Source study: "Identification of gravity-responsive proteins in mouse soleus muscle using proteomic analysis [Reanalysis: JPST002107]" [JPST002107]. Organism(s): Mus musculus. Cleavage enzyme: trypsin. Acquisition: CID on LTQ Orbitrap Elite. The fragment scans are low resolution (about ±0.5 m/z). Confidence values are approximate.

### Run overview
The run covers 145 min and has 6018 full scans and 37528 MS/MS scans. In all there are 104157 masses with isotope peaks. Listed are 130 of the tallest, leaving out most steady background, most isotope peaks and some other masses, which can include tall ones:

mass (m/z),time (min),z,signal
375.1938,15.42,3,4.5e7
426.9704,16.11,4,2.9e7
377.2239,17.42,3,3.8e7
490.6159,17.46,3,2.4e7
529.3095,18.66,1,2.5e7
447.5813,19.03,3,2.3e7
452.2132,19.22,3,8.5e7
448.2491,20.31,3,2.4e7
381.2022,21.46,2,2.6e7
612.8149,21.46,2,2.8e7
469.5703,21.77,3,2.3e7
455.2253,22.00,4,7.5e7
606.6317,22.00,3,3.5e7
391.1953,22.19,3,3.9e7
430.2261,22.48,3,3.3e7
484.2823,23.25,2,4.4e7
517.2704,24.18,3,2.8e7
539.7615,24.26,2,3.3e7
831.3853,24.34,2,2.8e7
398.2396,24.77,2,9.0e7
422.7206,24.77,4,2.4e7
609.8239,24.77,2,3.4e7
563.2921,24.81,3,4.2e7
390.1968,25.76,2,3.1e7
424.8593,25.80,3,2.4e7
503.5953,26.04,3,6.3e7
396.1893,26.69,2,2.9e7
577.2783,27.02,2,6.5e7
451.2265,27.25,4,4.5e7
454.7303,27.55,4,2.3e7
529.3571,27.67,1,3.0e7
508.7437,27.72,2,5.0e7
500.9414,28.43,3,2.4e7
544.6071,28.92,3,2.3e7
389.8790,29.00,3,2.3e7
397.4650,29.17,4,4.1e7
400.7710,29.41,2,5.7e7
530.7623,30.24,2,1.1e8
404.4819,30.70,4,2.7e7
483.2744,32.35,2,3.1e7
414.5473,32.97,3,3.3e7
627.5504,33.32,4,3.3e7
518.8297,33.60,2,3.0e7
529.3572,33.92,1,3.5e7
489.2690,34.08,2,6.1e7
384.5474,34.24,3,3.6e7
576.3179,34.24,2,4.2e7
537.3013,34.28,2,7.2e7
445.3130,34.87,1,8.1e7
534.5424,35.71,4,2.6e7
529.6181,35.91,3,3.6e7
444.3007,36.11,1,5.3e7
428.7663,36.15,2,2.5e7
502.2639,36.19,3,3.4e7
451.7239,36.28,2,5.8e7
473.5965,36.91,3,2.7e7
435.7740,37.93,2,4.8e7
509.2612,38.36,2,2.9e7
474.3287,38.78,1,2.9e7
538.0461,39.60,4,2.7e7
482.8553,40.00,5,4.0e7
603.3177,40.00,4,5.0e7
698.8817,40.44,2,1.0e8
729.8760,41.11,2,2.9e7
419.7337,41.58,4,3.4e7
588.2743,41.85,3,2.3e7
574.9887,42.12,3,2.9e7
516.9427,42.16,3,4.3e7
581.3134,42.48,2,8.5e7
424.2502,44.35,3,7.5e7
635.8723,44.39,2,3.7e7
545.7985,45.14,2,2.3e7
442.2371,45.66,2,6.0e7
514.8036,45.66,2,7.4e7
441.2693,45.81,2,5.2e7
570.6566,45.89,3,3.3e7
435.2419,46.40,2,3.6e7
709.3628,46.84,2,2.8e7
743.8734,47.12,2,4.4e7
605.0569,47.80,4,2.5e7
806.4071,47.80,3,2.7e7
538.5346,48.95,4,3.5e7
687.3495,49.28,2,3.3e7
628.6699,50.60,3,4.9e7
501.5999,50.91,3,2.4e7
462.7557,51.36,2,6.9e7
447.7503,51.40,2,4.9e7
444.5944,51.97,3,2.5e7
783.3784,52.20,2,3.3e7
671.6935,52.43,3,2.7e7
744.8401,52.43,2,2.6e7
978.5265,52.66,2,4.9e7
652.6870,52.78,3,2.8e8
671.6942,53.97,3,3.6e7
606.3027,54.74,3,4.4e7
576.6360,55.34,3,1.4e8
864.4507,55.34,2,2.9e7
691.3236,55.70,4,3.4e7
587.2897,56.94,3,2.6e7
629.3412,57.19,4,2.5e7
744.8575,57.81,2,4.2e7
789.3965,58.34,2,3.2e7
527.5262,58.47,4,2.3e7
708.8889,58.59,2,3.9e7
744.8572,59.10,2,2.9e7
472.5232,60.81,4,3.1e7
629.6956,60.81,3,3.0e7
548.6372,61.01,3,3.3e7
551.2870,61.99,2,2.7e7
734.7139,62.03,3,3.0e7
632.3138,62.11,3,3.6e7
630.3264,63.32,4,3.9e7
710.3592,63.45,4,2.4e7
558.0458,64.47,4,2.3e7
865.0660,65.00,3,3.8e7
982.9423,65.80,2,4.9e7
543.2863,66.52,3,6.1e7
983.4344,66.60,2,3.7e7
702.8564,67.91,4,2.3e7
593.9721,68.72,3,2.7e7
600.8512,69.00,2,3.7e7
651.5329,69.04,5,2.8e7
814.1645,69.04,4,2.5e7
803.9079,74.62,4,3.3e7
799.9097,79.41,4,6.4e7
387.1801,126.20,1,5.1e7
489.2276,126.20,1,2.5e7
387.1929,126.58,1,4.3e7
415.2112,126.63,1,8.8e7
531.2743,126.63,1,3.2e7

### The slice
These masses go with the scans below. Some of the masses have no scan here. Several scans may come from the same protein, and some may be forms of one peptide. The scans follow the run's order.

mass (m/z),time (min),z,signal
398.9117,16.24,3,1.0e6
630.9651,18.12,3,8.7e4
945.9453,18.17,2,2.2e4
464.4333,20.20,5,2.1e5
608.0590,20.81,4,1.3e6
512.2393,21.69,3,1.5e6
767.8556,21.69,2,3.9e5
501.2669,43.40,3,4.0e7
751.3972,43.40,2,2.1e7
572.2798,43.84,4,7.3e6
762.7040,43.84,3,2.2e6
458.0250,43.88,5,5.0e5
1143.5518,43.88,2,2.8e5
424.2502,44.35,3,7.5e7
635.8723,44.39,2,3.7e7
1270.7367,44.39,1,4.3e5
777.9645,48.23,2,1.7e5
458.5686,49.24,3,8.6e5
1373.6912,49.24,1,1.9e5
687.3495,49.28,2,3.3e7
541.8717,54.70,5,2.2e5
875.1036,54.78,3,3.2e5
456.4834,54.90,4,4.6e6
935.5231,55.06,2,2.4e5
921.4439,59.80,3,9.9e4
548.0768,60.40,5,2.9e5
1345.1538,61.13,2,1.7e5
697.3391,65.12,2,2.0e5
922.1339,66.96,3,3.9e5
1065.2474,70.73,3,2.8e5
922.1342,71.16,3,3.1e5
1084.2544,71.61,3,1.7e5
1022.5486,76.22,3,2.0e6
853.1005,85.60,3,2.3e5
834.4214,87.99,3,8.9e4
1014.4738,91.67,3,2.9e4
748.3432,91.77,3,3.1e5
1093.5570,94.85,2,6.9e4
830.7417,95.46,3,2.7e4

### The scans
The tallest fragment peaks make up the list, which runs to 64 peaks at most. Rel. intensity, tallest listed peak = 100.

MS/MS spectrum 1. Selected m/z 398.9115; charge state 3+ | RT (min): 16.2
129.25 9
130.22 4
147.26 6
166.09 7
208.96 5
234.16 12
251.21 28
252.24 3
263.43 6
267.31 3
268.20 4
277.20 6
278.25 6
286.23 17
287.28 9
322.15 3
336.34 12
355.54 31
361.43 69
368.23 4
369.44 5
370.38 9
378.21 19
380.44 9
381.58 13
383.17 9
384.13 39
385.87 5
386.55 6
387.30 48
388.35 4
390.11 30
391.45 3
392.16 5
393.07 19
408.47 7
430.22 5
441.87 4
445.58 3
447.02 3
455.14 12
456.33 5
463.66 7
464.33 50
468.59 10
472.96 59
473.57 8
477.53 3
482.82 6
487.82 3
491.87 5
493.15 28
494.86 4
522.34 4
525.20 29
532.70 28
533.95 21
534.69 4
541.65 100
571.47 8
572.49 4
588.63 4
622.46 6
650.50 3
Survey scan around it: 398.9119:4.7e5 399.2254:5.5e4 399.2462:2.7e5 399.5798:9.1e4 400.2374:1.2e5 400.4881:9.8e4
Ion assignments:
  147.26 y1
  251.21 b2
  361.43 y8^3
  370.38 y3-H2O
  393.07 p-H2O^3
  408.47 y6^2
  472.96 y7^2
  493.15 b4
  525.20 b8^2
  541.65 y8^2
  622.46 b5
Peptide candidates:
1. IHELEK[Carbamidomethyl]IKK - leaning
2. IHELEKIK[Carbamidomethyl]K - doubtful

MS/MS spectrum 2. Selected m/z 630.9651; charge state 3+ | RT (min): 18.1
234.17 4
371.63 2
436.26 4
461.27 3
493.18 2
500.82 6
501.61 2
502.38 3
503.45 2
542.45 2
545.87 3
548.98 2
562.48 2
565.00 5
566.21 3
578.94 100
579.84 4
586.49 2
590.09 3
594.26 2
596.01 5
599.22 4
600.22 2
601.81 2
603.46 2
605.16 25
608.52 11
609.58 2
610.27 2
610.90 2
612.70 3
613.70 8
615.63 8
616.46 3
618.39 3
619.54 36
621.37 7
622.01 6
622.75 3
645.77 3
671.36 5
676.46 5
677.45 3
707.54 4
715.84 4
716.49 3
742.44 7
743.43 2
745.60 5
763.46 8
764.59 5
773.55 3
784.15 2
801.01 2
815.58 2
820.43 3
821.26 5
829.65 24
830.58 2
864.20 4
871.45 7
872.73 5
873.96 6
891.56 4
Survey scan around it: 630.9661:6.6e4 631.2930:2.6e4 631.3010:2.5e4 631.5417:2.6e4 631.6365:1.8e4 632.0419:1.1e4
Ion assignments:
  234.17 y2
  461.27 y4
  500.82 b8^2
  608.52 b10^2
  671.36 b5
  676.46 y6
  677.45 y6 iso1
  715.84 b12^2
  742.44 b6
  743.43 b6 iso1
  763.46 y7
  764.59 y7 iso1
  829.65 b14^2
  871.45 b7
  891.56 y8
Peptide candidates:
1. [Carbamidomethyl]-RQAEEAEEQSNTNLSK - tentative
2. RQAE[Carbamidomethyl]EAEEQSNTNLSK - doubtful

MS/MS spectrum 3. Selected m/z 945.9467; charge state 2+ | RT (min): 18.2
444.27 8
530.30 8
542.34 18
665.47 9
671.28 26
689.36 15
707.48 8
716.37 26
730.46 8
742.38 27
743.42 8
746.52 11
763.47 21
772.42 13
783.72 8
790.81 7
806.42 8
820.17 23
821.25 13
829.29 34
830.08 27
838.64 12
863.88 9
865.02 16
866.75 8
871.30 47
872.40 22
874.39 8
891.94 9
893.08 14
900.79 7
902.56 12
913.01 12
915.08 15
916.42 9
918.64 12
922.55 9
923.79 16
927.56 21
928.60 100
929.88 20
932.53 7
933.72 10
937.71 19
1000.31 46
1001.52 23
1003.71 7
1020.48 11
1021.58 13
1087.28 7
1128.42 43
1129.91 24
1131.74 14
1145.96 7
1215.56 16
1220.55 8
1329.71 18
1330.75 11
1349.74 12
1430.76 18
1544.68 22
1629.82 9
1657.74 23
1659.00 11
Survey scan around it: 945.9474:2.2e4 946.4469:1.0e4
Ion assignments:
  444.27 y4-NH3
  542.34 b4
  665.47 b11^2
  671.28 b5
  742.38 b6
  743.42 b6 iso1
  763.47 y7
  829.29 b14^2
  871.30 b7
  872.40 b7 iso1
  874.39 y8-NH3
  1000.31 b8
  1003.71 y9-NH3
  1020.48 y9
  1128.42 b9
  1215.56 b10
  1220.55 y11
  1329.71 b11
  1330.75 b11 iso1
  1349.74 y12
  1430.76 b12
  1544.68 b13
  1657.74 b14
Peptide candidates:
1. [Carbamidomethyl]-RQAEEAEEQSNTNLSK - leaning
2. RQAE[Carbamidomethyl]EAEEQSNTNLSK - doubtful

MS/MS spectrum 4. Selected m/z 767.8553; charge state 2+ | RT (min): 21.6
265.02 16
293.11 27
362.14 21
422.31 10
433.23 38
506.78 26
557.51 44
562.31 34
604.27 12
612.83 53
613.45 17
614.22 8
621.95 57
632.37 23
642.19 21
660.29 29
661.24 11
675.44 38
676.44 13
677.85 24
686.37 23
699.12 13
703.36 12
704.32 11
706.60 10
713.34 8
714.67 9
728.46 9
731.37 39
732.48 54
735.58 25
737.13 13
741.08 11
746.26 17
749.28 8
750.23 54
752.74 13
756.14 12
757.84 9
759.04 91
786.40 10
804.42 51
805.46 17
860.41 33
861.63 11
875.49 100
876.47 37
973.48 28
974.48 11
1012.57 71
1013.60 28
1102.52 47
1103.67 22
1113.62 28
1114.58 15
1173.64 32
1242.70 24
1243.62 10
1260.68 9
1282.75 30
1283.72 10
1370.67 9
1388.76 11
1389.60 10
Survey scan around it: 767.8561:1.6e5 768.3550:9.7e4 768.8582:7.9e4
Ion assignments:
  293.11 b2
  362.14 y3
  422.31 b3
  433.23 y4
  506.78 y9^2
  557.51 y10^2
  562.31 y5
  621.95 y11^2
  632.37 a5
  660.29 b5
  661.24 b5 iso1
  675.44 y6
  676.44 y6 iso1
  703.36 a6
  713.34 b6-H2O
  731.37 b6
  759.04 p-H2O^2
  804.42 y7
  805.46 y7 iso1
  860.41 b7
  875.49 y8
  876.47 y8 iso1
  973.48 b8
  974.48 b8 iso1
  1012.57 y9
  1013.60 y9 iso1
  1102.52 b9
  1103.67 b9 iso1
  1113.62 y10
  1114.58 y10 iso1
  1173.64 b10
  1242.70 y11
  1243.62 y11 iso1
  1260.68 b11
  1370.67 b12-H2O
  1388.76 b12
  1389.60 b12 iso1
Peptide candidates:
1. YEETHAELEASQK - confident

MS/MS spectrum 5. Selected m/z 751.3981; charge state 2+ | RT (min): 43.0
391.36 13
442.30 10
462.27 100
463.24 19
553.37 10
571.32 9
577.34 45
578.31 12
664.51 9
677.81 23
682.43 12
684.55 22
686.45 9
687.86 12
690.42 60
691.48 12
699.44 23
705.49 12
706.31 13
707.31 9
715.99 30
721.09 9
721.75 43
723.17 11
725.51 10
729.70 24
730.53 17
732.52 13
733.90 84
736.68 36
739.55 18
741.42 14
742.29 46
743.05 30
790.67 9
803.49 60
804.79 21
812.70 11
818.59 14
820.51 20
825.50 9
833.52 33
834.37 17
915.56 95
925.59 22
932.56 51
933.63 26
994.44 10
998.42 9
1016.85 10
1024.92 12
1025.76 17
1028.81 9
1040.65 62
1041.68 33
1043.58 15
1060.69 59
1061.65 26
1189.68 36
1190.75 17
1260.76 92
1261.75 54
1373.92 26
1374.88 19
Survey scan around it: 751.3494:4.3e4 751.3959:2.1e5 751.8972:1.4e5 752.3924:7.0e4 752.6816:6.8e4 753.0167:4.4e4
Ion assignments:
  391.36 y3
  442.30 b4
  462.27 y4
  463.24 y4 iso1
  553.37 b5-NH3
  577.34 y5
  578.31 y5 iso1
  682.43 b6-NH3
  690.42 y6
  691.48 y6 iso1
  699.44 b6
  742.29 p-H2O^2
  803.49 y7
  925.59 b8
  932.56 y8
  933.63 y8 iso1
  1040.65 b9
  1041.68 b9 iso1
  1043.58 y9-NH3
  1060.69 y9
  1061.65 y9 iso1
  1189.68 y10
  1190.75 y10 iso1
  1260.76 y11
  1261.75 y11 iso1
  1373.92 y12
  1374.88 y12 iso1
Peptide candidates:
1. KIAEQELLDASER - confident

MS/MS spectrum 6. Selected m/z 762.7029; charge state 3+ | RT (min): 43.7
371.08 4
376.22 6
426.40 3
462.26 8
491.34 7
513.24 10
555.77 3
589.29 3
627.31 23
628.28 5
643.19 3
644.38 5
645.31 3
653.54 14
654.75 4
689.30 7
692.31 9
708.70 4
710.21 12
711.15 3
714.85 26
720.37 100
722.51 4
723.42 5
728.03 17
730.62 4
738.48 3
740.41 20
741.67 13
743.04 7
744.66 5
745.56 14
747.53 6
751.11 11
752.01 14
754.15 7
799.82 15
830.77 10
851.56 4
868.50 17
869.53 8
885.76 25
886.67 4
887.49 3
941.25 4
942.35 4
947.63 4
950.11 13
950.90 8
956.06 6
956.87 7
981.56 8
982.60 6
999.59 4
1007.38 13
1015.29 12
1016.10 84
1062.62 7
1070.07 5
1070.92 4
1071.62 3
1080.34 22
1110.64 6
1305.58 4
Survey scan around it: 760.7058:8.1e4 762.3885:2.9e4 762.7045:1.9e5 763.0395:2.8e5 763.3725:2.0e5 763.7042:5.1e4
Ion assignments:
  376.22 y3
  491.34 y8^2
  513.24 y4
  555.77 y9^2
  627.31 y5
  628.28 y5 iso1
  653.54 b11^2
  689.30 b6
  710.21 b12^2
  720.37 y18^3
  723.42 y6-NH3
  740.41 y6
  743.04 y12^2
  799.82 y13^2
  830.77 b14^2
  868.50 y7
  869.53 y7 iso1
  885.76 y15^2
  950.11 y16^2
  956.06 b16^2
  981.56 y8
  982.60 y8 iso1
  999.59 b17^2
  1015.29 y17^2
  1110.64 y9
  1305.58 b11
Peptide candidates:
1. KKMEGDLNEMEIQLNHSNR - confident

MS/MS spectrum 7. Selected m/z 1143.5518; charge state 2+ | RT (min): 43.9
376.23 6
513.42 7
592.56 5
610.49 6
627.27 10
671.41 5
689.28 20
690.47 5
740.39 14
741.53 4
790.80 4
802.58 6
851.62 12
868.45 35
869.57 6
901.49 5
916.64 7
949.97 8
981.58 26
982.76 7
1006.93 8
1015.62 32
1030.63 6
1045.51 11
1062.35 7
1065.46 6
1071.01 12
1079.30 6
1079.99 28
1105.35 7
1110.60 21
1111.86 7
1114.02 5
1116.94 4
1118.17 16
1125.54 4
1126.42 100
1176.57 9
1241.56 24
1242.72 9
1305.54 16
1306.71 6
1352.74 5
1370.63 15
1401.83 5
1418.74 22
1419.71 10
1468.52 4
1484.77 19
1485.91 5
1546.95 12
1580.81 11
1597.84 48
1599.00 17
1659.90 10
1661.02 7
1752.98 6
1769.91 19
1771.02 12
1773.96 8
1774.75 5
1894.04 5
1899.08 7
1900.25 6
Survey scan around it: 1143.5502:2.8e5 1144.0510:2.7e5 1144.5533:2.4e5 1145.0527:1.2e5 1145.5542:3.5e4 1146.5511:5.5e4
The same neutral mass as scan 6, in a different charge state and at about the same time. The peaks in common include scan 6's y4, y5, y6, y7, y8, y9, y16^2 and y17^2.
Ion assignments:
  376.23 y3
  513.42 y4
  627.27 y5
  671.41 b6-H2O
  689.28 b6
  690.47 b6 iso1
  740.39 y6
  741.53 y6 iso1
  802.58 b7
  868.45 y7
  869.57 y7 iso1
  916.64 b8
  949.97 y16^2
  981.58 y8
  982.76 y8 iso1
  1015.62 y17^2
  1045.51 b9
  1079.99 y18^2
  1110.60 y9
  1176.57 b10
  1241.56 y10
  1242.72 y10 iso1
  1305.54 b11
  1306.71 b11 iso1
  1352.74 y11-H2O
  1370.63 y11
  1401.83 b12-NH3
  1418.74 b12
  1419.71 b12 iso1
  1484.77 y12
  1485.91 y12 iso1
  1546.95 b13
  1580.81 y13-NH3
  1597.84 y13
  1599.00 y13 iso1
  1659.90 b14
  1661.02 b14 iso1
  1769.91 y15
  1771.02 y15 iso1
  1773.96 b15
  1894.04 b16-NH3
  1899.08 y16
  1900.25 y16 iso1
Peptide candidates:
1. KKMEGDLNEMEIQLNHSNR - confident

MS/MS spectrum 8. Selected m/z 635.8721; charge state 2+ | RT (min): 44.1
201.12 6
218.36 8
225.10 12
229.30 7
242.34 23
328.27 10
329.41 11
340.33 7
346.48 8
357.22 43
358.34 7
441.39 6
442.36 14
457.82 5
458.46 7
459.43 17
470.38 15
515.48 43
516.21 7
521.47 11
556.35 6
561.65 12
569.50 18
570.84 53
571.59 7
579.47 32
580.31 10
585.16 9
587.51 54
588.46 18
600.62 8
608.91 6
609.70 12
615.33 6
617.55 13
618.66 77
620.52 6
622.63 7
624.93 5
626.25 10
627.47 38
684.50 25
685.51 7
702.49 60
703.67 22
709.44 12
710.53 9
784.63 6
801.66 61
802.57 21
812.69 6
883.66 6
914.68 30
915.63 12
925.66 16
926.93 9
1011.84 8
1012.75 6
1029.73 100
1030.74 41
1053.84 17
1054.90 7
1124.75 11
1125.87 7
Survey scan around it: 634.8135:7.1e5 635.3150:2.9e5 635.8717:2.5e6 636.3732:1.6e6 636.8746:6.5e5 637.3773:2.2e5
Ion assignments:
  218.36 y2
  225.10 b2-NH3
  242.34 b2
  328.27 y3-H2O
  329.41 a3 or y3-NH3
  340.33 b3-NH3
  346.48 y3
  357.22 b3
  358.34 b3 iso1
  441.39 y4-H2O
  442.36 a4 or y4-NH3
  457.82 y8^2
  459.43 y4
  470.38 b4
  515.48 y9^2
  569.50 b5
  579.47 y10^2
  587.51 y5
  588.46 y5 iso1
  684.50 b6
  702.49 y6
  703.67 y6 iso1
  801.66 y7
  802.57 y7 iso1
  812.69 b7
  914.68 y8
  915.63 y8 iso1
  925.66 b8
  1029.73 y9
  1030.74 y9 iso1
  1053.84 b9
  1054.90 b9 iso1
  1124.75 b10
  1125.87 b10 iso1
Peptide candidates:
1. LQDLVDKLQAK - confident

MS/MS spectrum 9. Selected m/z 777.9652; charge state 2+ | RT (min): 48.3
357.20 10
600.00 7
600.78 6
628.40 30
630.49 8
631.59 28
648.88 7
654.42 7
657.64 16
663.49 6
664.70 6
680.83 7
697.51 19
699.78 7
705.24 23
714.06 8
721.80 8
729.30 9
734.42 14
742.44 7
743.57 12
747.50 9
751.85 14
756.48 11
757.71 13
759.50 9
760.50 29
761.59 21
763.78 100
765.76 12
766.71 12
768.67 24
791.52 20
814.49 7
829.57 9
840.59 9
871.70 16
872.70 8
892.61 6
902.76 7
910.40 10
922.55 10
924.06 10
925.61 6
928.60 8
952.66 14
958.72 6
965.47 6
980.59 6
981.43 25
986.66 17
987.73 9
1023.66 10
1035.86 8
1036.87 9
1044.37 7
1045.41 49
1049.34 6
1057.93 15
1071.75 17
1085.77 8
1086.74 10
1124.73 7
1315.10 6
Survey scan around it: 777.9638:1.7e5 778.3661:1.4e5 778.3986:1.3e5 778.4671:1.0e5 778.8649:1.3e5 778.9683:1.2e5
Relative to scan 8, this peptide measures about 284.19 Da heavier. Shared peaks include scan 8's b3, b8 and b10. Shifted by that mass: that scan's y3 to 630.49 (y5 here), y4 to 743.57 (y6 here), y5 to 871.70 (y7 here), y6 to 986.66 (y8 here), y7 to 1085.77 (y9 here).
Ion assignments:
  357.20 b3
  600.00 y10^2
  630.49 y5
  657.64 y11^2
  721.80 y12^2
  743.57 y6
  871.70 y7
  872.70 y7 iso1
  925.61 b8
  986.66 y8
  987.73 y8 iso1
  1085.77 y9
  1124.73 b10
Peptide candidates:
1. LQDLVDKLQAK[Carbamidomethyl]VK - leaning

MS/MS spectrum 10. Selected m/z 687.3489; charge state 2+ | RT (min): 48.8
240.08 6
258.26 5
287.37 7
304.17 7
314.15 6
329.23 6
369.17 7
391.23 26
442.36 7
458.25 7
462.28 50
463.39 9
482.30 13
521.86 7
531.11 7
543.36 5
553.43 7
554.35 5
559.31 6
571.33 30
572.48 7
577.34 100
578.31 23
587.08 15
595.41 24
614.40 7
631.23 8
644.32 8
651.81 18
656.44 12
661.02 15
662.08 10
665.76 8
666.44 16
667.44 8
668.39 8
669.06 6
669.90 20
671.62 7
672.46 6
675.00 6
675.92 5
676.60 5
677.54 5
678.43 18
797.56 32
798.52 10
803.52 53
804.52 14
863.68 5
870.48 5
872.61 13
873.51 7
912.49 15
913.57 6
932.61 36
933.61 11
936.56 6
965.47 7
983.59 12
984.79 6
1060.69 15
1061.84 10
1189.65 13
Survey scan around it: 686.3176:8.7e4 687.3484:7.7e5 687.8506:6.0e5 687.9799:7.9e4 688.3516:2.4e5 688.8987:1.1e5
Against scan 5, this peptide measures about 128.10 Da lighter. Shared peaks include scan 5's y3, y4, y5, y7, y8, y9 and y10. Shifted by that mass: that scan's b4 to 314.15 (b3 here), b6 to 571.33 (b5 here), b8 to 797.56 (b7 here), b9 to 912.49 (b8 here).
Ion assignments:
  304.17 y2
  314.15 b3
  391.23 y3
  442.36 b4
  462.28 y4
  463.39 y4 iso1
  543.36 a5
  553.43 b5-H2O
  559.31 y5-H2O
  571.33 b5
  572.48 b5 iso1
  577.34 y5
  578.31 y5 iso1
  595.41 y10^2
  656.44 a6
  666.44 b6-H2O
  678.43 p-H2O^2
  797.56 b7
  798.52 b7 iso1
  803.52 y7
  804.52 y7 iso1
  912.49 b8
  913.57 b8 iso1
  932.61 y8
  933.61 y8 iso1
  965.47 b9-H2O
  983.59 b9
  984.79 b9 iso1
  1060.69 y9
  1061.84 y9 iso1
  1189.65 y10
Peptide candidates:
1. IAEQELLDASER - confident

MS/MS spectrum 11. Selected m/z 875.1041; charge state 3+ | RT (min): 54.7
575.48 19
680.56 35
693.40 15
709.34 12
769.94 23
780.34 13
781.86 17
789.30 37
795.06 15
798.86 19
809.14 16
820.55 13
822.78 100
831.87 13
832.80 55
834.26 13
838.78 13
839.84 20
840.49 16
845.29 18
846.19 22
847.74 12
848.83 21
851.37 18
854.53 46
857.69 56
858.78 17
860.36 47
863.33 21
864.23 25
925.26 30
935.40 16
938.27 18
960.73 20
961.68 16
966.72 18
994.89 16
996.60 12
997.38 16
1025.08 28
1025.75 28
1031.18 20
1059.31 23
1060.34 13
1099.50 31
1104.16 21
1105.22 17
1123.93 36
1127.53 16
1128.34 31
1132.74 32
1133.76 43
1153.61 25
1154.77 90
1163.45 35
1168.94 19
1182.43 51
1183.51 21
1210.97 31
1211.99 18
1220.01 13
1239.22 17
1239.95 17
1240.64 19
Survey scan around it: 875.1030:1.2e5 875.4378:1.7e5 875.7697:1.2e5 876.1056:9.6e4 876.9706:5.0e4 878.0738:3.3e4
Ion assignments:
  575.48 y5
  809.14 y14^2
  839.84 b14^2
  938.27 y16^2
  1025.08 b17^2
  1127.53 y19^2
  1132.74 b19^2
  1182.43 b20^2
  1239.22 b21^2 or y21-H2O^2
Peptide candidates:
1. KIQHELEEAEERADIAE[Carbamidomethyl]SQVNK - doubtful
2. KIQH[Carbamidomethyl]ELEEAEERADIAESQVNK - doubtful
3. KIQHELE[Carbamidomethyl]EAEERADIAESQVNK - doubtful
4. KLQHELE[Carbamidomethyl]EAEERADIAESQVNK - doubtful

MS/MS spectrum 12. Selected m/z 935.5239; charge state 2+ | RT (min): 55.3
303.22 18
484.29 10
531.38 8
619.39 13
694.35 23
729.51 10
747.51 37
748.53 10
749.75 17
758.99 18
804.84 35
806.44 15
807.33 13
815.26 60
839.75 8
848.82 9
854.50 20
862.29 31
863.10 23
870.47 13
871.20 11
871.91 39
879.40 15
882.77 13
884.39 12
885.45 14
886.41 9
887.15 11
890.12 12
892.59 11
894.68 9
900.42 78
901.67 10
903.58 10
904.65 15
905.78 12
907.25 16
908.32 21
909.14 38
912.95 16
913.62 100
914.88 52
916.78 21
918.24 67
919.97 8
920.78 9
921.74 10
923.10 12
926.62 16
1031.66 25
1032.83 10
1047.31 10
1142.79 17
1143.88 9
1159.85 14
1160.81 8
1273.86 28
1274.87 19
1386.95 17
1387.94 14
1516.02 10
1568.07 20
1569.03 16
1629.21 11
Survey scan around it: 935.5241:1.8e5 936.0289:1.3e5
Ion assignments:
  303.22 y2
  484.29 b4
  531.38 y4
  694.35 y11^2 or b6-NH3
  729.51 y6-H2O
  747.51 y6
  748.53 y6 iso1
  815.26 y13^2
  839.75 b7
  879.40 y14^2
  920.78 b8-H2O
  921.74 b8-NH3
  926.62 p-H2O^2
  1031.66 y8
  1032.83 y8 iso1
  1142.79 y9-NH3
  1143.88 y9-NH3 iso1
  1159.85 y9
  1160.81 y9 iso1
  1273.86 y10
  1274.87 y10 iso1
  1386.95 y11
  1387.94 y11 iso1
  1516.02 y12
  1568.07 b13
  1569.03 b13 iso1
  1629.21 y13
Peptide candidates:
1. IQLELNQVK[Carbamidomethyl]SEIDRK - leaning

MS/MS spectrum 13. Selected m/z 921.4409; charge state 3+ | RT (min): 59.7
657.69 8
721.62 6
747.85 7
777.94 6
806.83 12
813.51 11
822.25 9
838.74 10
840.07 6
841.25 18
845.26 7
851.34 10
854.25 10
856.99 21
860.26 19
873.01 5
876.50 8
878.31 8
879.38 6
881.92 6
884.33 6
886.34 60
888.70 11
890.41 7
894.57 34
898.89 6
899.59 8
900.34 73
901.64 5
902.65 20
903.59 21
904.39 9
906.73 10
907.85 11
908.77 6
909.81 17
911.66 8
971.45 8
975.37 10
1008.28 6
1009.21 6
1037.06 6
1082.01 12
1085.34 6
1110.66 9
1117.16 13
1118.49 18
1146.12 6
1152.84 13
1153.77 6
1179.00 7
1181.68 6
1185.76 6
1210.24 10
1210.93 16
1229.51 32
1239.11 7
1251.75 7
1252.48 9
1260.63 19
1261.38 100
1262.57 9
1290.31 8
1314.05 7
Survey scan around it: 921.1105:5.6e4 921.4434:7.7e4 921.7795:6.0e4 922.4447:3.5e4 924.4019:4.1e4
Ion assignments: no ion series assigned
Peptide candidates: not identified

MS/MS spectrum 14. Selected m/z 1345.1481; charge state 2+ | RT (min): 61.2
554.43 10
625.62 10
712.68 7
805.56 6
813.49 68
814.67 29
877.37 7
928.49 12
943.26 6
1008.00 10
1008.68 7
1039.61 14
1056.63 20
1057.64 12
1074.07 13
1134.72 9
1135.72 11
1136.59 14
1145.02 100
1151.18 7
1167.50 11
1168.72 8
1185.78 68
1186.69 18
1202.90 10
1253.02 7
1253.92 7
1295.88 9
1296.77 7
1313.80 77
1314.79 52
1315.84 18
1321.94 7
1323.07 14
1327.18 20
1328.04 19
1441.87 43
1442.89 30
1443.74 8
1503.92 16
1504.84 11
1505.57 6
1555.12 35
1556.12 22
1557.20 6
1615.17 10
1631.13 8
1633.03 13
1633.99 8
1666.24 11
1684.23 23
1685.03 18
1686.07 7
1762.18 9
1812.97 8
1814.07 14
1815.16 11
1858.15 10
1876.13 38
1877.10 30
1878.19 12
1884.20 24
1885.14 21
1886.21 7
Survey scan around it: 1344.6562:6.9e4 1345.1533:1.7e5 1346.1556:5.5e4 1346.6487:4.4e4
Ion assignments:
  554.43 y4
  625.62 y5
  712.68 y6
  805.56 b8
  813.49 y7
  814.67 y7 iso1
  928.49 y8
  943.26 y16^2
  1008.68 y17^2
  1039.61 y9-H2O
  1057.64 y9
  1074.07 y18^2
  1134.72 b11
  1145.02 y20^2
  1186.69 y10
  1202.90 y21^2
  1314.79 y11
  1315.84 y11 iso1
  1442.89 y12
  1443.74 y12 iso1
  1503.92 b14
  1504.84 b14 iso1
  1633.03 b15
  1633.99 b15 iso1
  1685.03 y14
  1686.07 y14 iso1
  1814.07 y15
  1815.16 y15 iso1
Peptide candidates:
1. AITDAAMMAEELKKEQ[Deamidated]DTSAHLER - doubtful

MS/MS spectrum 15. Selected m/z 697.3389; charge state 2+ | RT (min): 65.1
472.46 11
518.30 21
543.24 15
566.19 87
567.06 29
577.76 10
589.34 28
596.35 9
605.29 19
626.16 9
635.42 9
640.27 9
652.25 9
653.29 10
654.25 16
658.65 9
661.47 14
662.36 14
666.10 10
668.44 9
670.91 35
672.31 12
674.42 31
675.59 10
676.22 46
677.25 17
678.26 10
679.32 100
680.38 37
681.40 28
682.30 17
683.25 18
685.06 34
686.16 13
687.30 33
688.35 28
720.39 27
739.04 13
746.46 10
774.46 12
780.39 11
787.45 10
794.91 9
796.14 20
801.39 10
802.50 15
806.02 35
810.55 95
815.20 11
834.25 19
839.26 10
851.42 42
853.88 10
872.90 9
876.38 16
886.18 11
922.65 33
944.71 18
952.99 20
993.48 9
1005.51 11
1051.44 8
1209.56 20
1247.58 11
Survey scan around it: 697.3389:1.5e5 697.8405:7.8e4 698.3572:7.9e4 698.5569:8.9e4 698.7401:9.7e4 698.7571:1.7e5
Ion assignments:
  518.30 y4
  543.24 b6
  589.34 y5
  605.29 y11^2
  674.42 b7
  675.59 b7 iso1
  720.39 y6
  787.45 b8-H2O
  851.42 y7
  876.38 b9
  922.65 y8
  993.48 y9
  1005.51 b10
  1209.56 y11
  1247.58 b12
Peptide candidates:
1. AITDAAMMAEELK - confident

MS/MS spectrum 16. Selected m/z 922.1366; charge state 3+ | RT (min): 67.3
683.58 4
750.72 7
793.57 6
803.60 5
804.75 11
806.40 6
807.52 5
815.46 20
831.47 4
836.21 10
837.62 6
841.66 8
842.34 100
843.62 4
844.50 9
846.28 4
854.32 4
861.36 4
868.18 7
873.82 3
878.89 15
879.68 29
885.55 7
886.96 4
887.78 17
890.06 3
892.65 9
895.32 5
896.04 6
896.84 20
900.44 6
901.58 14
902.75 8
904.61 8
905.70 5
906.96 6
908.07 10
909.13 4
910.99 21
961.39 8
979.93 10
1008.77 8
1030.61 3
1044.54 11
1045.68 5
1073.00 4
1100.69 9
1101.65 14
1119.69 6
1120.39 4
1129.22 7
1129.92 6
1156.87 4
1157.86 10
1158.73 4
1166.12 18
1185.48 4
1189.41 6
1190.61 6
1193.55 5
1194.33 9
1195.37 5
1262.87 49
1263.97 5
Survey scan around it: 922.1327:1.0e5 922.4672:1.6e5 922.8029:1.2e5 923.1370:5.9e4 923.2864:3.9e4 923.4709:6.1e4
Ion assignments:
  843.62 y14^2
  901.58 y7
  902.75 y7 iso1
  908.07 y15^2
  1030.61 y8
  1101.65 y9
  1129.22 y19^2
Peptide candidates:
1. IQHELEEAEERADIAESQVNK[Carbamidomethyl]LR - doubtful
2. IQHELE[Carbamidomethyl]EAEERADIAESQVNKLR - doubtful
3. IQHELEEAEERADIAE[Carbamidomethyl]SQVNKLR - doubtful
4. IQHE[Carbamidomethyl]LEEAEERADIAESQVNKLR - doubtful

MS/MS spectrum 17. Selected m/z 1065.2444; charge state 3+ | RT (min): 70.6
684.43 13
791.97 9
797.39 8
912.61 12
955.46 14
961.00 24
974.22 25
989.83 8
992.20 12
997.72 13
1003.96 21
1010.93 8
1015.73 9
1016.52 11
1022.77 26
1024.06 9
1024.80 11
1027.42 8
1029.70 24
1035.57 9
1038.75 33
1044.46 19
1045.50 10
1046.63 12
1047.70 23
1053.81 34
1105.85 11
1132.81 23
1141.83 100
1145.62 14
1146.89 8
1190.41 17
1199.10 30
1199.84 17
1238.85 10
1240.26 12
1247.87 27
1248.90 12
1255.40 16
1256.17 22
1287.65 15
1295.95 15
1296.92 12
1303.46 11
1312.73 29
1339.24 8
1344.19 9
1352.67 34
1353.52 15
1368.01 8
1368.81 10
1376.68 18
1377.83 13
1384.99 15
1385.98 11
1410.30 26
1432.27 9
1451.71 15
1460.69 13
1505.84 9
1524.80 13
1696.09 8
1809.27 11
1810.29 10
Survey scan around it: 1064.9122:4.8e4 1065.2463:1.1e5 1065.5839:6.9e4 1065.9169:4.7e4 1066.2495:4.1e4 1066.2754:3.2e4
Ion assignments:
  684.43 b6
  791.97 b14^2
  797.39 b7
  912.61 b8
  961.00 y25^3
  1024.06 b18^2
  1053.81 y18-H2O^2
  1141.83 y20^2
  1145.62 b20^2
  1199.10 y21^2
  1256.17 y22^2
  1352.67 b24^2
  1376.68 y24^2
  1460.69 b26^2
  1524.80 b27^2
  1696.09 b15
Peptide candidates:
1. IAEQELLDASERVQLLHTQN[Deamidated]TSLINTKK - tentative
2. IAEQELLDASERVQLLHTQ[Deamidated]NTSLINTKK - doubtful
3. IAEQELLDASERVQLLHTQNTSLIN[Deamidated]TKK - doubtful

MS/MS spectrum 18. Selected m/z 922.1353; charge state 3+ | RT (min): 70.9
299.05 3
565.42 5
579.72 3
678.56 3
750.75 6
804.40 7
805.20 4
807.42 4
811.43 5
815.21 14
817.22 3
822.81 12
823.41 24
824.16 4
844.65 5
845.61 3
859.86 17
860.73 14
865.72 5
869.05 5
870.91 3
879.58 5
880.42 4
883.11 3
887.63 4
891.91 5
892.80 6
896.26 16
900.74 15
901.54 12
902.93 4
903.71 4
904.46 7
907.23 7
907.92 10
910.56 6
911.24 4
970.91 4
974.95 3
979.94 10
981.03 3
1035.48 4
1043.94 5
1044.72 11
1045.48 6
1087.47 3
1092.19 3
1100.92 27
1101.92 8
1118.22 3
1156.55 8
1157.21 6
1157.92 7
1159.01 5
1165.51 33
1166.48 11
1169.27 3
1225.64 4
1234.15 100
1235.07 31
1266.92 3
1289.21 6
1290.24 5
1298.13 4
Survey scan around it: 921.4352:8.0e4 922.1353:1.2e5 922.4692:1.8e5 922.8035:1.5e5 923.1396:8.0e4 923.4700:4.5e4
Ion assignments:
  299.05 b2
  565.42 b4
  678.56 b5
  804.40 b13^2
  807.42 b6
  815.21 y14^2
  822.81 y21^3
  844.65 y7
  845.61 y7 iso1
  859.86 y22-H2O^3 or y22-NH3^3
  879.58 y15^2
  896.26 b15^2
  979.94 y17^2
  1044.72 y9
  1100.92 y19^2
  1118.22 b19^2
  1165.51 y20^2
Peptide candidates:
1. [Carbamidomethyl]-IQHELEEAEERADIAESQVNKLR - tentative
2. [Carbamidomethyl]-LQHELEEAEERADIAESQVNKLR - tentative
3. IQH[Carbamidomethyl]ELEEAEERADIAESQVNKLR - doubtful

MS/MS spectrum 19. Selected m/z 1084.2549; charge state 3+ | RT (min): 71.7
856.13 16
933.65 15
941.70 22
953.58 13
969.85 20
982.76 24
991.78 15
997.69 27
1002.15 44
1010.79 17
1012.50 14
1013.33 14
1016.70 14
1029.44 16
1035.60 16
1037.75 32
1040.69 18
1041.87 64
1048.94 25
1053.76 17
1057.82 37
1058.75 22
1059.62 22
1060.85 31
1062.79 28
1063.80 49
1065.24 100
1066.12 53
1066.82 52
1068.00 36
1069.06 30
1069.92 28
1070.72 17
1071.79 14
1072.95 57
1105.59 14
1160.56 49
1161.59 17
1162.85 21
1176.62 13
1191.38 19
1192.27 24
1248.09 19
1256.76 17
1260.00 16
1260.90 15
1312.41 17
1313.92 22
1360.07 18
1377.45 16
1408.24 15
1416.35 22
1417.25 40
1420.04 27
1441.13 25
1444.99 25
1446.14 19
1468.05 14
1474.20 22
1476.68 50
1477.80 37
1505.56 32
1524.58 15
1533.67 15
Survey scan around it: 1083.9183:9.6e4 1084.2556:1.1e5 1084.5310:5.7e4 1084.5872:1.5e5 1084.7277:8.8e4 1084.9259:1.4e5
Ion assignments: no ion series assigned
Peptide candidates: none found

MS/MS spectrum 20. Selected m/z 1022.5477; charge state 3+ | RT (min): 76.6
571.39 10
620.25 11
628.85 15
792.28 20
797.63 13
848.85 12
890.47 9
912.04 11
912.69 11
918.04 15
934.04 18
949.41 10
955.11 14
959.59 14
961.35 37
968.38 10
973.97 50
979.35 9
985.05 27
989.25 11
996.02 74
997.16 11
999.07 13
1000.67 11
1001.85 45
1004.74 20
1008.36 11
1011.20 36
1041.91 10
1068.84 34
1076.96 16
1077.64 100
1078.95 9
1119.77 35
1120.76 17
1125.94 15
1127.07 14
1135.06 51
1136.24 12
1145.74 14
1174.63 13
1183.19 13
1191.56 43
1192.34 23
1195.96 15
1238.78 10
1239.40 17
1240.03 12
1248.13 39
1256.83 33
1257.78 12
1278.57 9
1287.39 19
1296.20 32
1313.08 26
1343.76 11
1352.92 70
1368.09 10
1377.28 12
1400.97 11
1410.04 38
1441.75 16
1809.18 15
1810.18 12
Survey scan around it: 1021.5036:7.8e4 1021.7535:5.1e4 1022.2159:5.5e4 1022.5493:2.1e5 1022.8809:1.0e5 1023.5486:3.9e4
Ion assignments:
  571.39 b5 or y5-NH3
  628.85 y11^2
  797.63 b7 or y14-H2O^2
  848.85 b15^2
  890.47 y8
  934.04 y16^2
  961.35 y25^3
  973.97 b17^2 or b26^3
  985.05 y26^3
  1041.91 y18^2
  1077.64 y19^2
  1119.77 y10
  1120.76 y10 iso1
  1135.06 y20^2
  1145.74 b20^2
  1191.56 y21^2
  1248.13 y22^2
  1256.83 y11
  1257.78 y11 iso1
  1287.39 b23-H2O^2
  1296.20 b23^2
  1313.08 y23^2
  1343.76 b24-H2O^2
  1352.92 b24^2
  1400.97 b25-H2O^2
  1410.04 b25^2
  1441.75 y25^2
Peptide candidates:
1. IAEQELLDASERVQ[Deamidated]LLHTQNTSLINTK - fairly confident

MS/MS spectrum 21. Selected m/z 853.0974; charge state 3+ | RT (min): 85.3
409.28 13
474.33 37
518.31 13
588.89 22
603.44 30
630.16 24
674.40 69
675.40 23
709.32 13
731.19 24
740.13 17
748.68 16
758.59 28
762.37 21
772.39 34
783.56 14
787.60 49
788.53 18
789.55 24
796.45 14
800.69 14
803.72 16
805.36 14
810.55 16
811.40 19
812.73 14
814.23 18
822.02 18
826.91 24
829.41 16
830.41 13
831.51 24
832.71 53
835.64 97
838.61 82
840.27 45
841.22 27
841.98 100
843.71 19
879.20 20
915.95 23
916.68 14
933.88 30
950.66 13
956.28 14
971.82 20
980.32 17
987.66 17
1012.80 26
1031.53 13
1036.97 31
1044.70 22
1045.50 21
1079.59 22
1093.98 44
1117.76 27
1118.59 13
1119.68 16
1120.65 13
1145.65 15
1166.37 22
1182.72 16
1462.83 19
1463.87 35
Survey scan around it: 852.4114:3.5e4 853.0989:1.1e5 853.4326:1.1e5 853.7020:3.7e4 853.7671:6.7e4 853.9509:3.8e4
Ion assignments:
  474.33 y4
  603.44 y5
  630.16 y11^2
  674.40 y6
  675.40 y6 iso1
  731.19 y13^2
  748.68 b13-H2O^2
  772.39 y20^3
  787.60 y7 or y14^2
  822.02 b14^2
  980.32 y17^2
  1036.97 y18^2
  1044.70 y9
  1079.59 b9-H2O
  1093.98 y19^2
  1145.65 y10
Peptide candidates:
1. ENKNLQQEISDLTEQIAEGGK[Carbamidomethyl]R - leaning

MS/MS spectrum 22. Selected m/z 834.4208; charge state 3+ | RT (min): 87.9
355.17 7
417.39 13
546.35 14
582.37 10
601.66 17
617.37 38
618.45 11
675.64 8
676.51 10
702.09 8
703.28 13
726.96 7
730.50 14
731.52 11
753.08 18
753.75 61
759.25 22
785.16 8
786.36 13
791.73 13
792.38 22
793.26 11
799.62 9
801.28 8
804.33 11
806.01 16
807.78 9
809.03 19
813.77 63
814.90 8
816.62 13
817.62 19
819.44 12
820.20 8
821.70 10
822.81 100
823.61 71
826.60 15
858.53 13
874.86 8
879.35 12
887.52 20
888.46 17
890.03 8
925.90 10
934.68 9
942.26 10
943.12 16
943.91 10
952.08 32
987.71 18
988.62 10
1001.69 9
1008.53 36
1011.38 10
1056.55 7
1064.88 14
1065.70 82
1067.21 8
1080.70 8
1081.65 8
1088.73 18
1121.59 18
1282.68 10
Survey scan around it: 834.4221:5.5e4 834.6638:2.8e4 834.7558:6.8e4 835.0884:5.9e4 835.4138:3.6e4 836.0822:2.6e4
Ion assignments:
  355.17 b3-NH3
  417.39 y4
  546.35 y5
  582.37 b5-NH3
  601.66 y11^2
  617.37 y6
  618.45 y6 iso1
  730.50 y7
  753.75 y20^3
  759.25 y14^2
  791.73 y21^3
  822.81 b14^2
  858.53 y8
  887.52 y16^2
  943.12 b16^2 or y17-H2O^2
  952.08 y17^2
  987.71 y9
  988.62 y9 iso1
  1008.53 y18^2
  1056.55 y19-H2O^2
  1065.70 y19^2
  1080.70 b9-H2O
  1088.73 y10
  1282.68 b11-H2O
Peptide candidates:
1. ENKNLQ[Deamidated]QEISDLTEQIAEGGKR - tentative
2. ENKNLQQ[Deamidated]EISDLTEQIAEGGKR - doubtful

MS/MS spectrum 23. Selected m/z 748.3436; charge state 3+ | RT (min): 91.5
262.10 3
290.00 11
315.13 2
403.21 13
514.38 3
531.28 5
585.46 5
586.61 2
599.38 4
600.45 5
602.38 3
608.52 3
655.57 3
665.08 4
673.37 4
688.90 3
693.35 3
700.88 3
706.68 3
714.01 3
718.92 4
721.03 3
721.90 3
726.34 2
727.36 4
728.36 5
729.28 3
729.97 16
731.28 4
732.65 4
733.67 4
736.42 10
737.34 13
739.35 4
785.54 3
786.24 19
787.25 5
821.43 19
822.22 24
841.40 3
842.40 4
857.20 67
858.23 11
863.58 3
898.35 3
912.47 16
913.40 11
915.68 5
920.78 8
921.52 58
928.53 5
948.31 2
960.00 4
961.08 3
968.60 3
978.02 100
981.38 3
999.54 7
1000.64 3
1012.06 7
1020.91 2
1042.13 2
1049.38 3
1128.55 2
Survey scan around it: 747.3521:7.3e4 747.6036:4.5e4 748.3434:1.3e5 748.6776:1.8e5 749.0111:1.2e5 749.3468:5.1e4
Ion assignments:
  262.10 a2
  290.00 b2
  403.21 b3
  531.28 b4
  599.38 y5
  600.45 y11^2
  602.38 b5
  673.37 b6
  728.36 y6
  786.24 y14^2
  821.43 y15^2
  841.40 y7
  857.20 y16^2
  928.53 y8
  999.54 y9
  1000.64 y9 iso1
  1042.13 y19^2
  1128.55 y10
Peptide candidates:
1. C[Carbamidomethyl]ELQAALEEAEASLEHEEGK - tentative
2. C[Carbamidomethyl]EIQAALEEAEASLEHEEGK - tentative

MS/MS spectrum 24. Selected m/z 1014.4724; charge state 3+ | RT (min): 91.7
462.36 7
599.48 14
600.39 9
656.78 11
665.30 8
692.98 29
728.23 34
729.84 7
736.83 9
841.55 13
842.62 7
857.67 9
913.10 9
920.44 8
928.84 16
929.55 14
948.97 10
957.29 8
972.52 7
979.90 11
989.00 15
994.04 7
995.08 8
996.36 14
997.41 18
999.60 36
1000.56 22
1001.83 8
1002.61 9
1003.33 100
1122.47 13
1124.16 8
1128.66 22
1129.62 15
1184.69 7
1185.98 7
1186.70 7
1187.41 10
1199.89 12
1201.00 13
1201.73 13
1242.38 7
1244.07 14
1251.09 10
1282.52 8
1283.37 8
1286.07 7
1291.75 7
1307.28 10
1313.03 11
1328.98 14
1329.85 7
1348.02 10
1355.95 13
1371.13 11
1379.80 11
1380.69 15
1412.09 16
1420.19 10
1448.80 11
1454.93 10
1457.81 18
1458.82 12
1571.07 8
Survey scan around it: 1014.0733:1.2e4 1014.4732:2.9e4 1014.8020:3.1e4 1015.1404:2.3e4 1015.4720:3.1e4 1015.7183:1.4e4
Ion assignments:
  462.36 y4
  599.48 y5
  841.55 y7
  842.62 y7 iso1
  857.67 b14^2
  999.60 y9
  1000.56 y9 iso1
  1122.47 y20^2
  1128.66 y10
  1129.62 y10 iso1
  1184.69 b9-NH3
  1201.73 b9
  1457.81 y13
  1458.82 y13 iso1
  1571.07 y14
Peptide candidates:
1. [Carbamidomethyl]-QVEQEKC[Carbamidomethyl]ELQAALEEAEASLEHEEGK - tentative
2. QVE[Carbamidomethyl]QEKC[Carbamidomethyl]ELQAALEEAEASLEHEEGK - doubtful
3. QVE[Carbamidomethyl]QEKC[Carbamidomethyl]EIQAALEEAEASLEHEEGK - doubtful
4. QVEQE[Carbamidomethyl]KC[Carbamidomethyl]ELQAALEEAEASLEHEEGK - doubtful

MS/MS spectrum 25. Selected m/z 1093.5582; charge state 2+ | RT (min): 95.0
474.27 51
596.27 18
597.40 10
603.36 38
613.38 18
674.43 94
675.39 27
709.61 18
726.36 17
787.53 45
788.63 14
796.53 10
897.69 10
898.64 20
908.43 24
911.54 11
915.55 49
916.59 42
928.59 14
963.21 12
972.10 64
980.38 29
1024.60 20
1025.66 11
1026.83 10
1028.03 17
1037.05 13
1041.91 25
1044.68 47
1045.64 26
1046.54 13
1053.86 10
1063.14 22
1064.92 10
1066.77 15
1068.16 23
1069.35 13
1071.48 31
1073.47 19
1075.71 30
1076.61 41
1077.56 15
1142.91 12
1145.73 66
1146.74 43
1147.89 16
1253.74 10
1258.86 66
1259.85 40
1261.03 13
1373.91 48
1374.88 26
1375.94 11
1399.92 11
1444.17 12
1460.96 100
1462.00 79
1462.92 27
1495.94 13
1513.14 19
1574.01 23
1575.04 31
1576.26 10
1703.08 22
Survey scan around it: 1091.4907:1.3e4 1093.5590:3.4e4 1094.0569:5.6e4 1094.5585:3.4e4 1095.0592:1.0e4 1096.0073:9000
Ion assignments:
  474.27 y4
  596.27 b5-NH3
  603.36 y5
  613.38 b5
  674.43 y6
  675.39 y6 iso1
  709.61 b6-NH3
  726.36 b6
  787.53 y7
  788.63 y7 iso1
  796.53 b7-NH3
  897.69 y8-H2O
  898.64 y8-NH3
  911.54 b8-NH3
  915.55 y8
  928.59 b8
  980.38 y17^2
  1024.60 b9-NH3
  1025.66 b9-NH3 iso1
  1044.68 y9
  1045.64 y9 iso1
  1145.73 y10
  1146.74 y10 iso1
  1253.74 b11-H2O
  1258.86 y11
  1259.85 y11 iso1
  1373.91 y12
  1374.88 y12 iso1
  1399.92 b12
  1460.96 y13
  1462.00 y13 iso1
  1495.94 b13-NH3
  1574.01 y14
  1703.08 y15
Peptide candidates:
1. NLQQEISDLTEQIAEGGK[Carbamidomethyl]R - leaning

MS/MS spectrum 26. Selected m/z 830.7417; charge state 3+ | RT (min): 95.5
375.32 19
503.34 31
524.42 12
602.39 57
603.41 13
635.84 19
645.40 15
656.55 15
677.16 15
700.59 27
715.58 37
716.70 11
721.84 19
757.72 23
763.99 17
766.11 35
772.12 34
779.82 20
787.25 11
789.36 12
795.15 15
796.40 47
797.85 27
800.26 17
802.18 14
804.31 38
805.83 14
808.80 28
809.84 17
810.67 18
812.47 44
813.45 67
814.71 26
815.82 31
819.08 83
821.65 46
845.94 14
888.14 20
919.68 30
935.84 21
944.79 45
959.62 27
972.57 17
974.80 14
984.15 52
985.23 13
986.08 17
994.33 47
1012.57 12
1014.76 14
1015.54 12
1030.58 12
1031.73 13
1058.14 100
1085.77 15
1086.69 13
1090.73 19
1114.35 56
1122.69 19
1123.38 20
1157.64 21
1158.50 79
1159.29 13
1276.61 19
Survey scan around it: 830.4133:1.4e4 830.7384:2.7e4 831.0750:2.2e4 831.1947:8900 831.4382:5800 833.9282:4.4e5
Ion assignments:
  375.32 y3
  503.34 y4
  602.39 y5
  603.41 y5 iso1
  645.40 b5
  715.58 y6
  716.70 y6 iso1
  944.79 b16^2
  959.62 y8
  994.33 b17^2
  1031.73 y18^2
  1090.73 y9
  1114.35 b19-H2O^2
  1123.38 b19^2
  1158.50 b20^2
  1276.61 y11
Peptide candidates:
1. K[Carboxymethyl]LETDISQIQGEMEDIVQEAR - leaning

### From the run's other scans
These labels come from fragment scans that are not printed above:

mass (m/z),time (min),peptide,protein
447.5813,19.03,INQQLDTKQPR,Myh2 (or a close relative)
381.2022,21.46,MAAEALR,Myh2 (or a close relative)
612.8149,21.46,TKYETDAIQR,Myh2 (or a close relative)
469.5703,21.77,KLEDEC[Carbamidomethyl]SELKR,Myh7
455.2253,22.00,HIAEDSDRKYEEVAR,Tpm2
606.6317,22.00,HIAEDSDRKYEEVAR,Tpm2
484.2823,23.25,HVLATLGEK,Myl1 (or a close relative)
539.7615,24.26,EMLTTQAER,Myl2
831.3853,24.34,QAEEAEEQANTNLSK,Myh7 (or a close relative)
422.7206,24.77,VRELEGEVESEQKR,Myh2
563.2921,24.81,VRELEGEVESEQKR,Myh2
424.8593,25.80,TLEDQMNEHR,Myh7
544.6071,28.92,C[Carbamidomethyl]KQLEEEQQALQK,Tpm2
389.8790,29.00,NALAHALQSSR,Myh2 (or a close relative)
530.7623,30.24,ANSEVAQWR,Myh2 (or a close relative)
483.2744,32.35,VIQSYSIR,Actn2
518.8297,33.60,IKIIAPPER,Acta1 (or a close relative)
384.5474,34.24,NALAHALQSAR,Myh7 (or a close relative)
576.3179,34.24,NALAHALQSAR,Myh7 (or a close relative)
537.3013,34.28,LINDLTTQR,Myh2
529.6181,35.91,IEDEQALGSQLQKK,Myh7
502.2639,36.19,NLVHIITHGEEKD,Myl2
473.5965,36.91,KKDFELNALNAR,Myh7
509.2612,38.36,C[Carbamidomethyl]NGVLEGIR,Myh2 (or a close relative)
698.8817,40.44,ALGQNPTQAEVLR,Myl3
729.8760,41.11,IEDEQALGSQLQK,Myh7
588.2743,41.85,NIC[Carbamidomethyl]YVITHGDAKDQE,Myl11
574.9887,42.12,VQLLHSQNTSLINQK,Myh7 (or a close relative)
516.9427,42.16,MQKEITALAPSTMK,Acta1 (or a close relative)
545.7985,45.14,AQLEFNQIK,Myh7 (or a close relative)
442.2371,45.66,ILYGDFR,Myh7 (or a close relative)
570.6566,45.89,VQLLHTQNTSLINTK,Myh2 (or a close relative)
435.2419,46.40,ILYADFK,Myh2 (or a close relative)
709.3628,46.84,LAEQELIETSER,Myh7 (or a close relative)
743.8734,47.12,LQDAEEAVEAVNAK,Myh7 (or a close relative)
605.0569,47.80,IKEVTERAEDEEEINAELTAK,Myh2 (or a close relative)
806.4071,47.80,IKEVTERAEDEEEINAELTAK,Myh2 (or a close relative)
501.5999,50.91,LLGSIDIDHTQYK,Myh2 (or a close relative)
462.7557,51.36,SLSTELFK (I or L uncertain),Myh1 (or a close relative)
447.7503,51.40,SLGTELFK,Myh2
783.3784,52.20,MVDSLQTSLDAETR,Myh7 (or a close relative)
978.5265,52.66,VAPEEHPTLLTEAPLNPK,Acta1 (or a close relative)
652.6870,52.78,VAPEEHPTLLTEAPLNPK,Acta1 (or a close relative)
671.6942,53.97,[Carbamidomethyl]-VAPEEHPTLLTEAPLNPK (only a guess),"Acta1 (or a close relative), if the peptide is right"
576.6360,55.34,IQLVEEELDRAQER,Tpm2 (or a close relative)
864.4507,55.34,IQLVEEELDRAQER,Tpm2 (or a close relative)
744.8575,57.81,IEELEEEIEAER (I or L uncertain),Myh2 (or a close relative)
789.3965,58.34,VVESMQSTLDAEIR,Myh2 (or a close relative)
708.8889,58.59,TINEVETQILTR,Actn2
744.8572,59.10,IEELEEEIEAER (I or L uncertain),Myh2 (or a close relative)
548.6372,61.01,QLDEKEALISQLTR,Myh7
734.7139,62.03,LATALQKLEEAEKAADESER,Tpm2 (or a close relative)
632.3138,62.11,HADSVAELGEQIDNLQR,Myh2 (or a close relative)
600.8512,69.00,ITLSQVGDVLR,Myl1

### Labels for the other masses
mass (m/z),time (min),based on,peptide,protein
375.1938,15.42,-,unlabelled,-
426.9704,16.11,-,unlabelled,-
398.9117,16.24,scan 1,IHELEK[Carbamidomethyl]IKK (uncertain),"Myh2 (or a close relative), if the peptide is right"
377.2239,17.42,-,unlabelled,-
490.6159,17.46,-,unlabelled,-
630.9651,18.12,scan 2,[Carbamidomethyl]-RQAEEAEEQSNTNLSK (uncertain),"Myh2, if the peptide is right"
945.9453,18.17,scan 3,[Carbamidomethyl]-RQAEEAEEQSNTNLSK (uncertain),"Myh2, if the peptide is right"
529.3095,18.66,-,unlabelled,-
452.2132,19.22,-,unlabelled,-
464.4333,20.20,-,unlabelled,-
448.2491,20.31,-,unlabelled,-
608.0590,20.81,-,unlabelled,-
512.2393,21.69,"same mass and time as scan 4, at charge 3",YEETHAELEASQK,Myh2 (or a close relative)
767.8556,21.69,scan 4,YEETHAELEASQK,Myh2 (or a close relative)
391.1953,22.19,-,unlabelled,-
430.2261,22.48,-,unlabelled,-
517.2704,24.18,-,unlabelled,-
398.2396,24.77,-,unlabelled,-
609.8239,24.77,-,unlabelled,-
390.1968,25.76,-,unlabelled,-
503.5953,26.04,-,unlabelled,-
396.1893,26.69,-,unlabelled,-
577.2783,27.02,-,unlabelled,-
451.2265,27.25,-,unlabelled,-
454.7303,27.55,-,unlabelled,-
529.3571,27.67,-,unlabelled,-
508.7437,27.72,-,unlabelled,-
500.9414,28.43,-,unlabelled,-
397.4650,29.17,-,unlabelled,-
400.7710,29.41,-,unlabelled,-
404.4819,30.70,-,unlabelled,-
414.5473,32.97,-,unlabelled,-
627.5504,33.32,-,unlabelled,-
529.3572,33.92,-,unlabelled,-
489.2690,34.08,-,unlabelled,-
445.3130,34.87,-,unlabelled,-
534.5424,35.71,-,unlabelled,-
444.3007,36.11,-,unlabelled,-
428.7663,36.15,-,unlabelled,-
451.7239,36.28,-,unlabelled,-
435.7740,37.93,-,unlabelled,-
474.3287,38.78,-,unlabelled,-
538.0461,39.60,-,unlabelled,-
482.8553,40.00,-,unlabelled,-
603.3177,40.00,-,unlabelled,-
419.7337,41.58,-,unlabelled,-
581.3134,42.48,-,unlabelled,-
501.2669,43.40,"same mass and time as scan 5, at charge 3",KIAEQELLDASER,Myh2 (or a close relative)
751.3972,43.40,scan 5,KIAEQELLDASER,Myh2 (or a close relative)
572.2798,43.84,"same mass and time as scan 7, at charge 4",KKMEGDLNEMEIQLNHSNR,Myh2 (or a close relative)
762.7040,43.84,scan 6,KKMEGDLNEMEIQLNHSNR,Myh2 (or a close relative)
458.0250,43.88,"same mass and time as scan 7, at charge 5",KKMEGDLNEMEIQLNHSNR,Myh2 (or a close relative)
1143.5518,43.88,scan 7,KKMEGDLNEMEIQLNHSNR,Myh2 (or a close relative)
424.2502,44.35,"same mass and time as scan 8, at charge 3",LQDLVDKLQAK,Myh2 (or a close relative)
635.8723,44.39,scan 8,LQDLVDKLQAK,Myh2 (or a close relative)
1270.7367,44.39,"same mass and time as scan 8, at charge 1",LQDLVDKLQAK,Myh2 (or a close relative)
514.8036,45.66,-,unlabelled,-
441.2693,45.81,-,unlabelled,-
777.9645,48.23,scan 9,LQDLVDKLQAK[Carbamidomethyl]VK (uncertain),"Myh2 (or a close relative), if the peptide is right"
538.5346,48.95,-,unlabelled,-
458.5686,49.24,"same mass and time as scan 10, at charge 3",IAEQELLDASER,Myh2 (or a close relative)
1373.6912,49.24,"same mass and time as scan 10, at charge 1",IAEQELLDASER,Myh2 (or a close relative)
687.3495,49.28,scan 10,IAEQELLDASER,Myh2 (or a close relative)
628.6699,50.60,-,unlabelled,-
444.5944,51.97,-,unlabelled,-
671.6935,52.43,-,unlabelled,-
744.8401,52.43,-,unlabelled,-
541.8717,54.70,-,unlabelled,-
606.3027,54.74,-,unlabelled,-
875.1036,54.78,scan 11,KIQHELEEAEERADIAE[Carbamidomethyl]SQVNK (only a guess),"Myh2 (or a close relative), if the peptide is right"
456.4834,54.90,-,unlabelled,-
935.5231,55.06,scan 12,IQLELNQVK[Carbamidomethyl]SEIDRK (uncertain),"Myh2 (or a close relative), if the peptide is right"
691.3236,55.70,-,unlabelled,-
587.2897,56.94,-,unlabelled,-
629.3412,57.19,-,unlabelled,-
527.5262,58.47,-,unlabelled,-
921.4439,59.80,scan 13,unlabelled,-
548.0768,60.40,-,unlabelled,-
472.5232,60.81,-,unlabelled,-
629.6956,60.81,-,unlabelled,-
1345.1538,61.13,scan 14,AITDAAMMAEELKKEQ[Deamidated]DTSAHLER (only a guess),"Myh2 (or a close relative), if the peptide is right"
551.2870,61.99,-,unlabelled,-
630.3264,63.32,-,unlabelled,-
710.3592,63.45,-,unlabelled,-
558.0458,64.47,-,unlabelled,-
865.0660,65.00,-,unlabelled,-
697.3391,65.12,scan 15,AITDAAMMAEELK,Myh2 (or a close relative)
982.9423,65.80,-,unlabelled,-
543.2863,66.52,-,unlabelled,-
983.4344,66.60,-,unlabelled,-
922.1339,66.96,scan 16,IQHELEEAEERADIAESQVNK[Carbamidomethyl]LR (only a guess),"Myh2 (or a close relative), if the peptide is right"
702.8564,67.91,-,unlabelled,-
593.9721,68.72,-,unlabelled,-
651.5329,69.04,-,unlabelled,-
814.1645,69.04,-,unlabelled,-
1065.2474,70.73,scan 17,IAEQELLDASERVQLLHTQN[Deamidated]TSLINTKK (only a guess),"Myh2 (or a close relative), if the peptide is right"
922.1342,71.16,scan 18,[Carbamidomethyl]-IQHELEEAEERADIAESQVNKLR (site uncertain),Myh2 (or a close relative)
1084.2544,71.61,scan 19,unlabelled,-
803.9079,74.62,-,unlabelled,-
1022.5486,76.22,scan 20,IAEQELLDASERVQ[Deamidated]LLHTQNTSLINTK,Myh2 (or a close relative)
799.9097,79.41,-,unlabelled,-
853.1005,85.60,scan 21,ENKNLQQEISDLTEQIAEGGK[Carbamidomethyl]R (uncertain),"Myh2 (or a close relative), if the peptide is right"
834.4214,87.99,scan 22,ENKNLQ[Deamidated]QEISDLTEQIAEGGKR (site uncertain),Myh2 (or a close relative)
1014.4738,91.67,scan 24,[Carbamidomethyl]-QVEQEKC[Carbamidomethyl]ELQAALEEAEASLEHEEGK (uncertain),"Myh2 (or a close relative), if the peptide is right"
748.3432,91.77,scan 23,C[Carbamidomethyl]ELQAALEEAEASLEHEEGK (I or L uncertain),Myh2 (or a close relative)
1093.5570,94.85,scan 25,NLQQEISDLTEQIAEGGK[Carbamidomethyl]R (uncertain),"Myh2 (or a close relative), if the peptide is right"
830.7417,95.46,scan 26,K[Carboxymethyl]LETDISQIQGEMEDIVQEAR (uncertain),"Myh2 (or a close relative), if the peptide is right"
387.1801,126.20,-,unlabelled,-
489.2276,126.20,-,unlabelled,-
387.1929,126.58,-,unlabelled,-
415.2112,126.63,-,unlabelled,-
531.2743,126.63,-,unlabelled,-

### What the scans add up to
- Scans 4, 5, 6, 7, 8, 10, 15, 18, 20, 22 and 23: 10 peptides of Myosin-2 (Myh2, G3UW82). These scans cover residues 1467-1479, 1508-1529, 1545-1564, 1623-1641, 1707-1734, 1765-1777, 1871-1881 and 1906-1928 of its 1942 residues. Each could also come from a close relative. Scans 1, 2, 3, 9, 11, 12, 14, 16, 17, 21, 24, 25 and 26 may belong here too.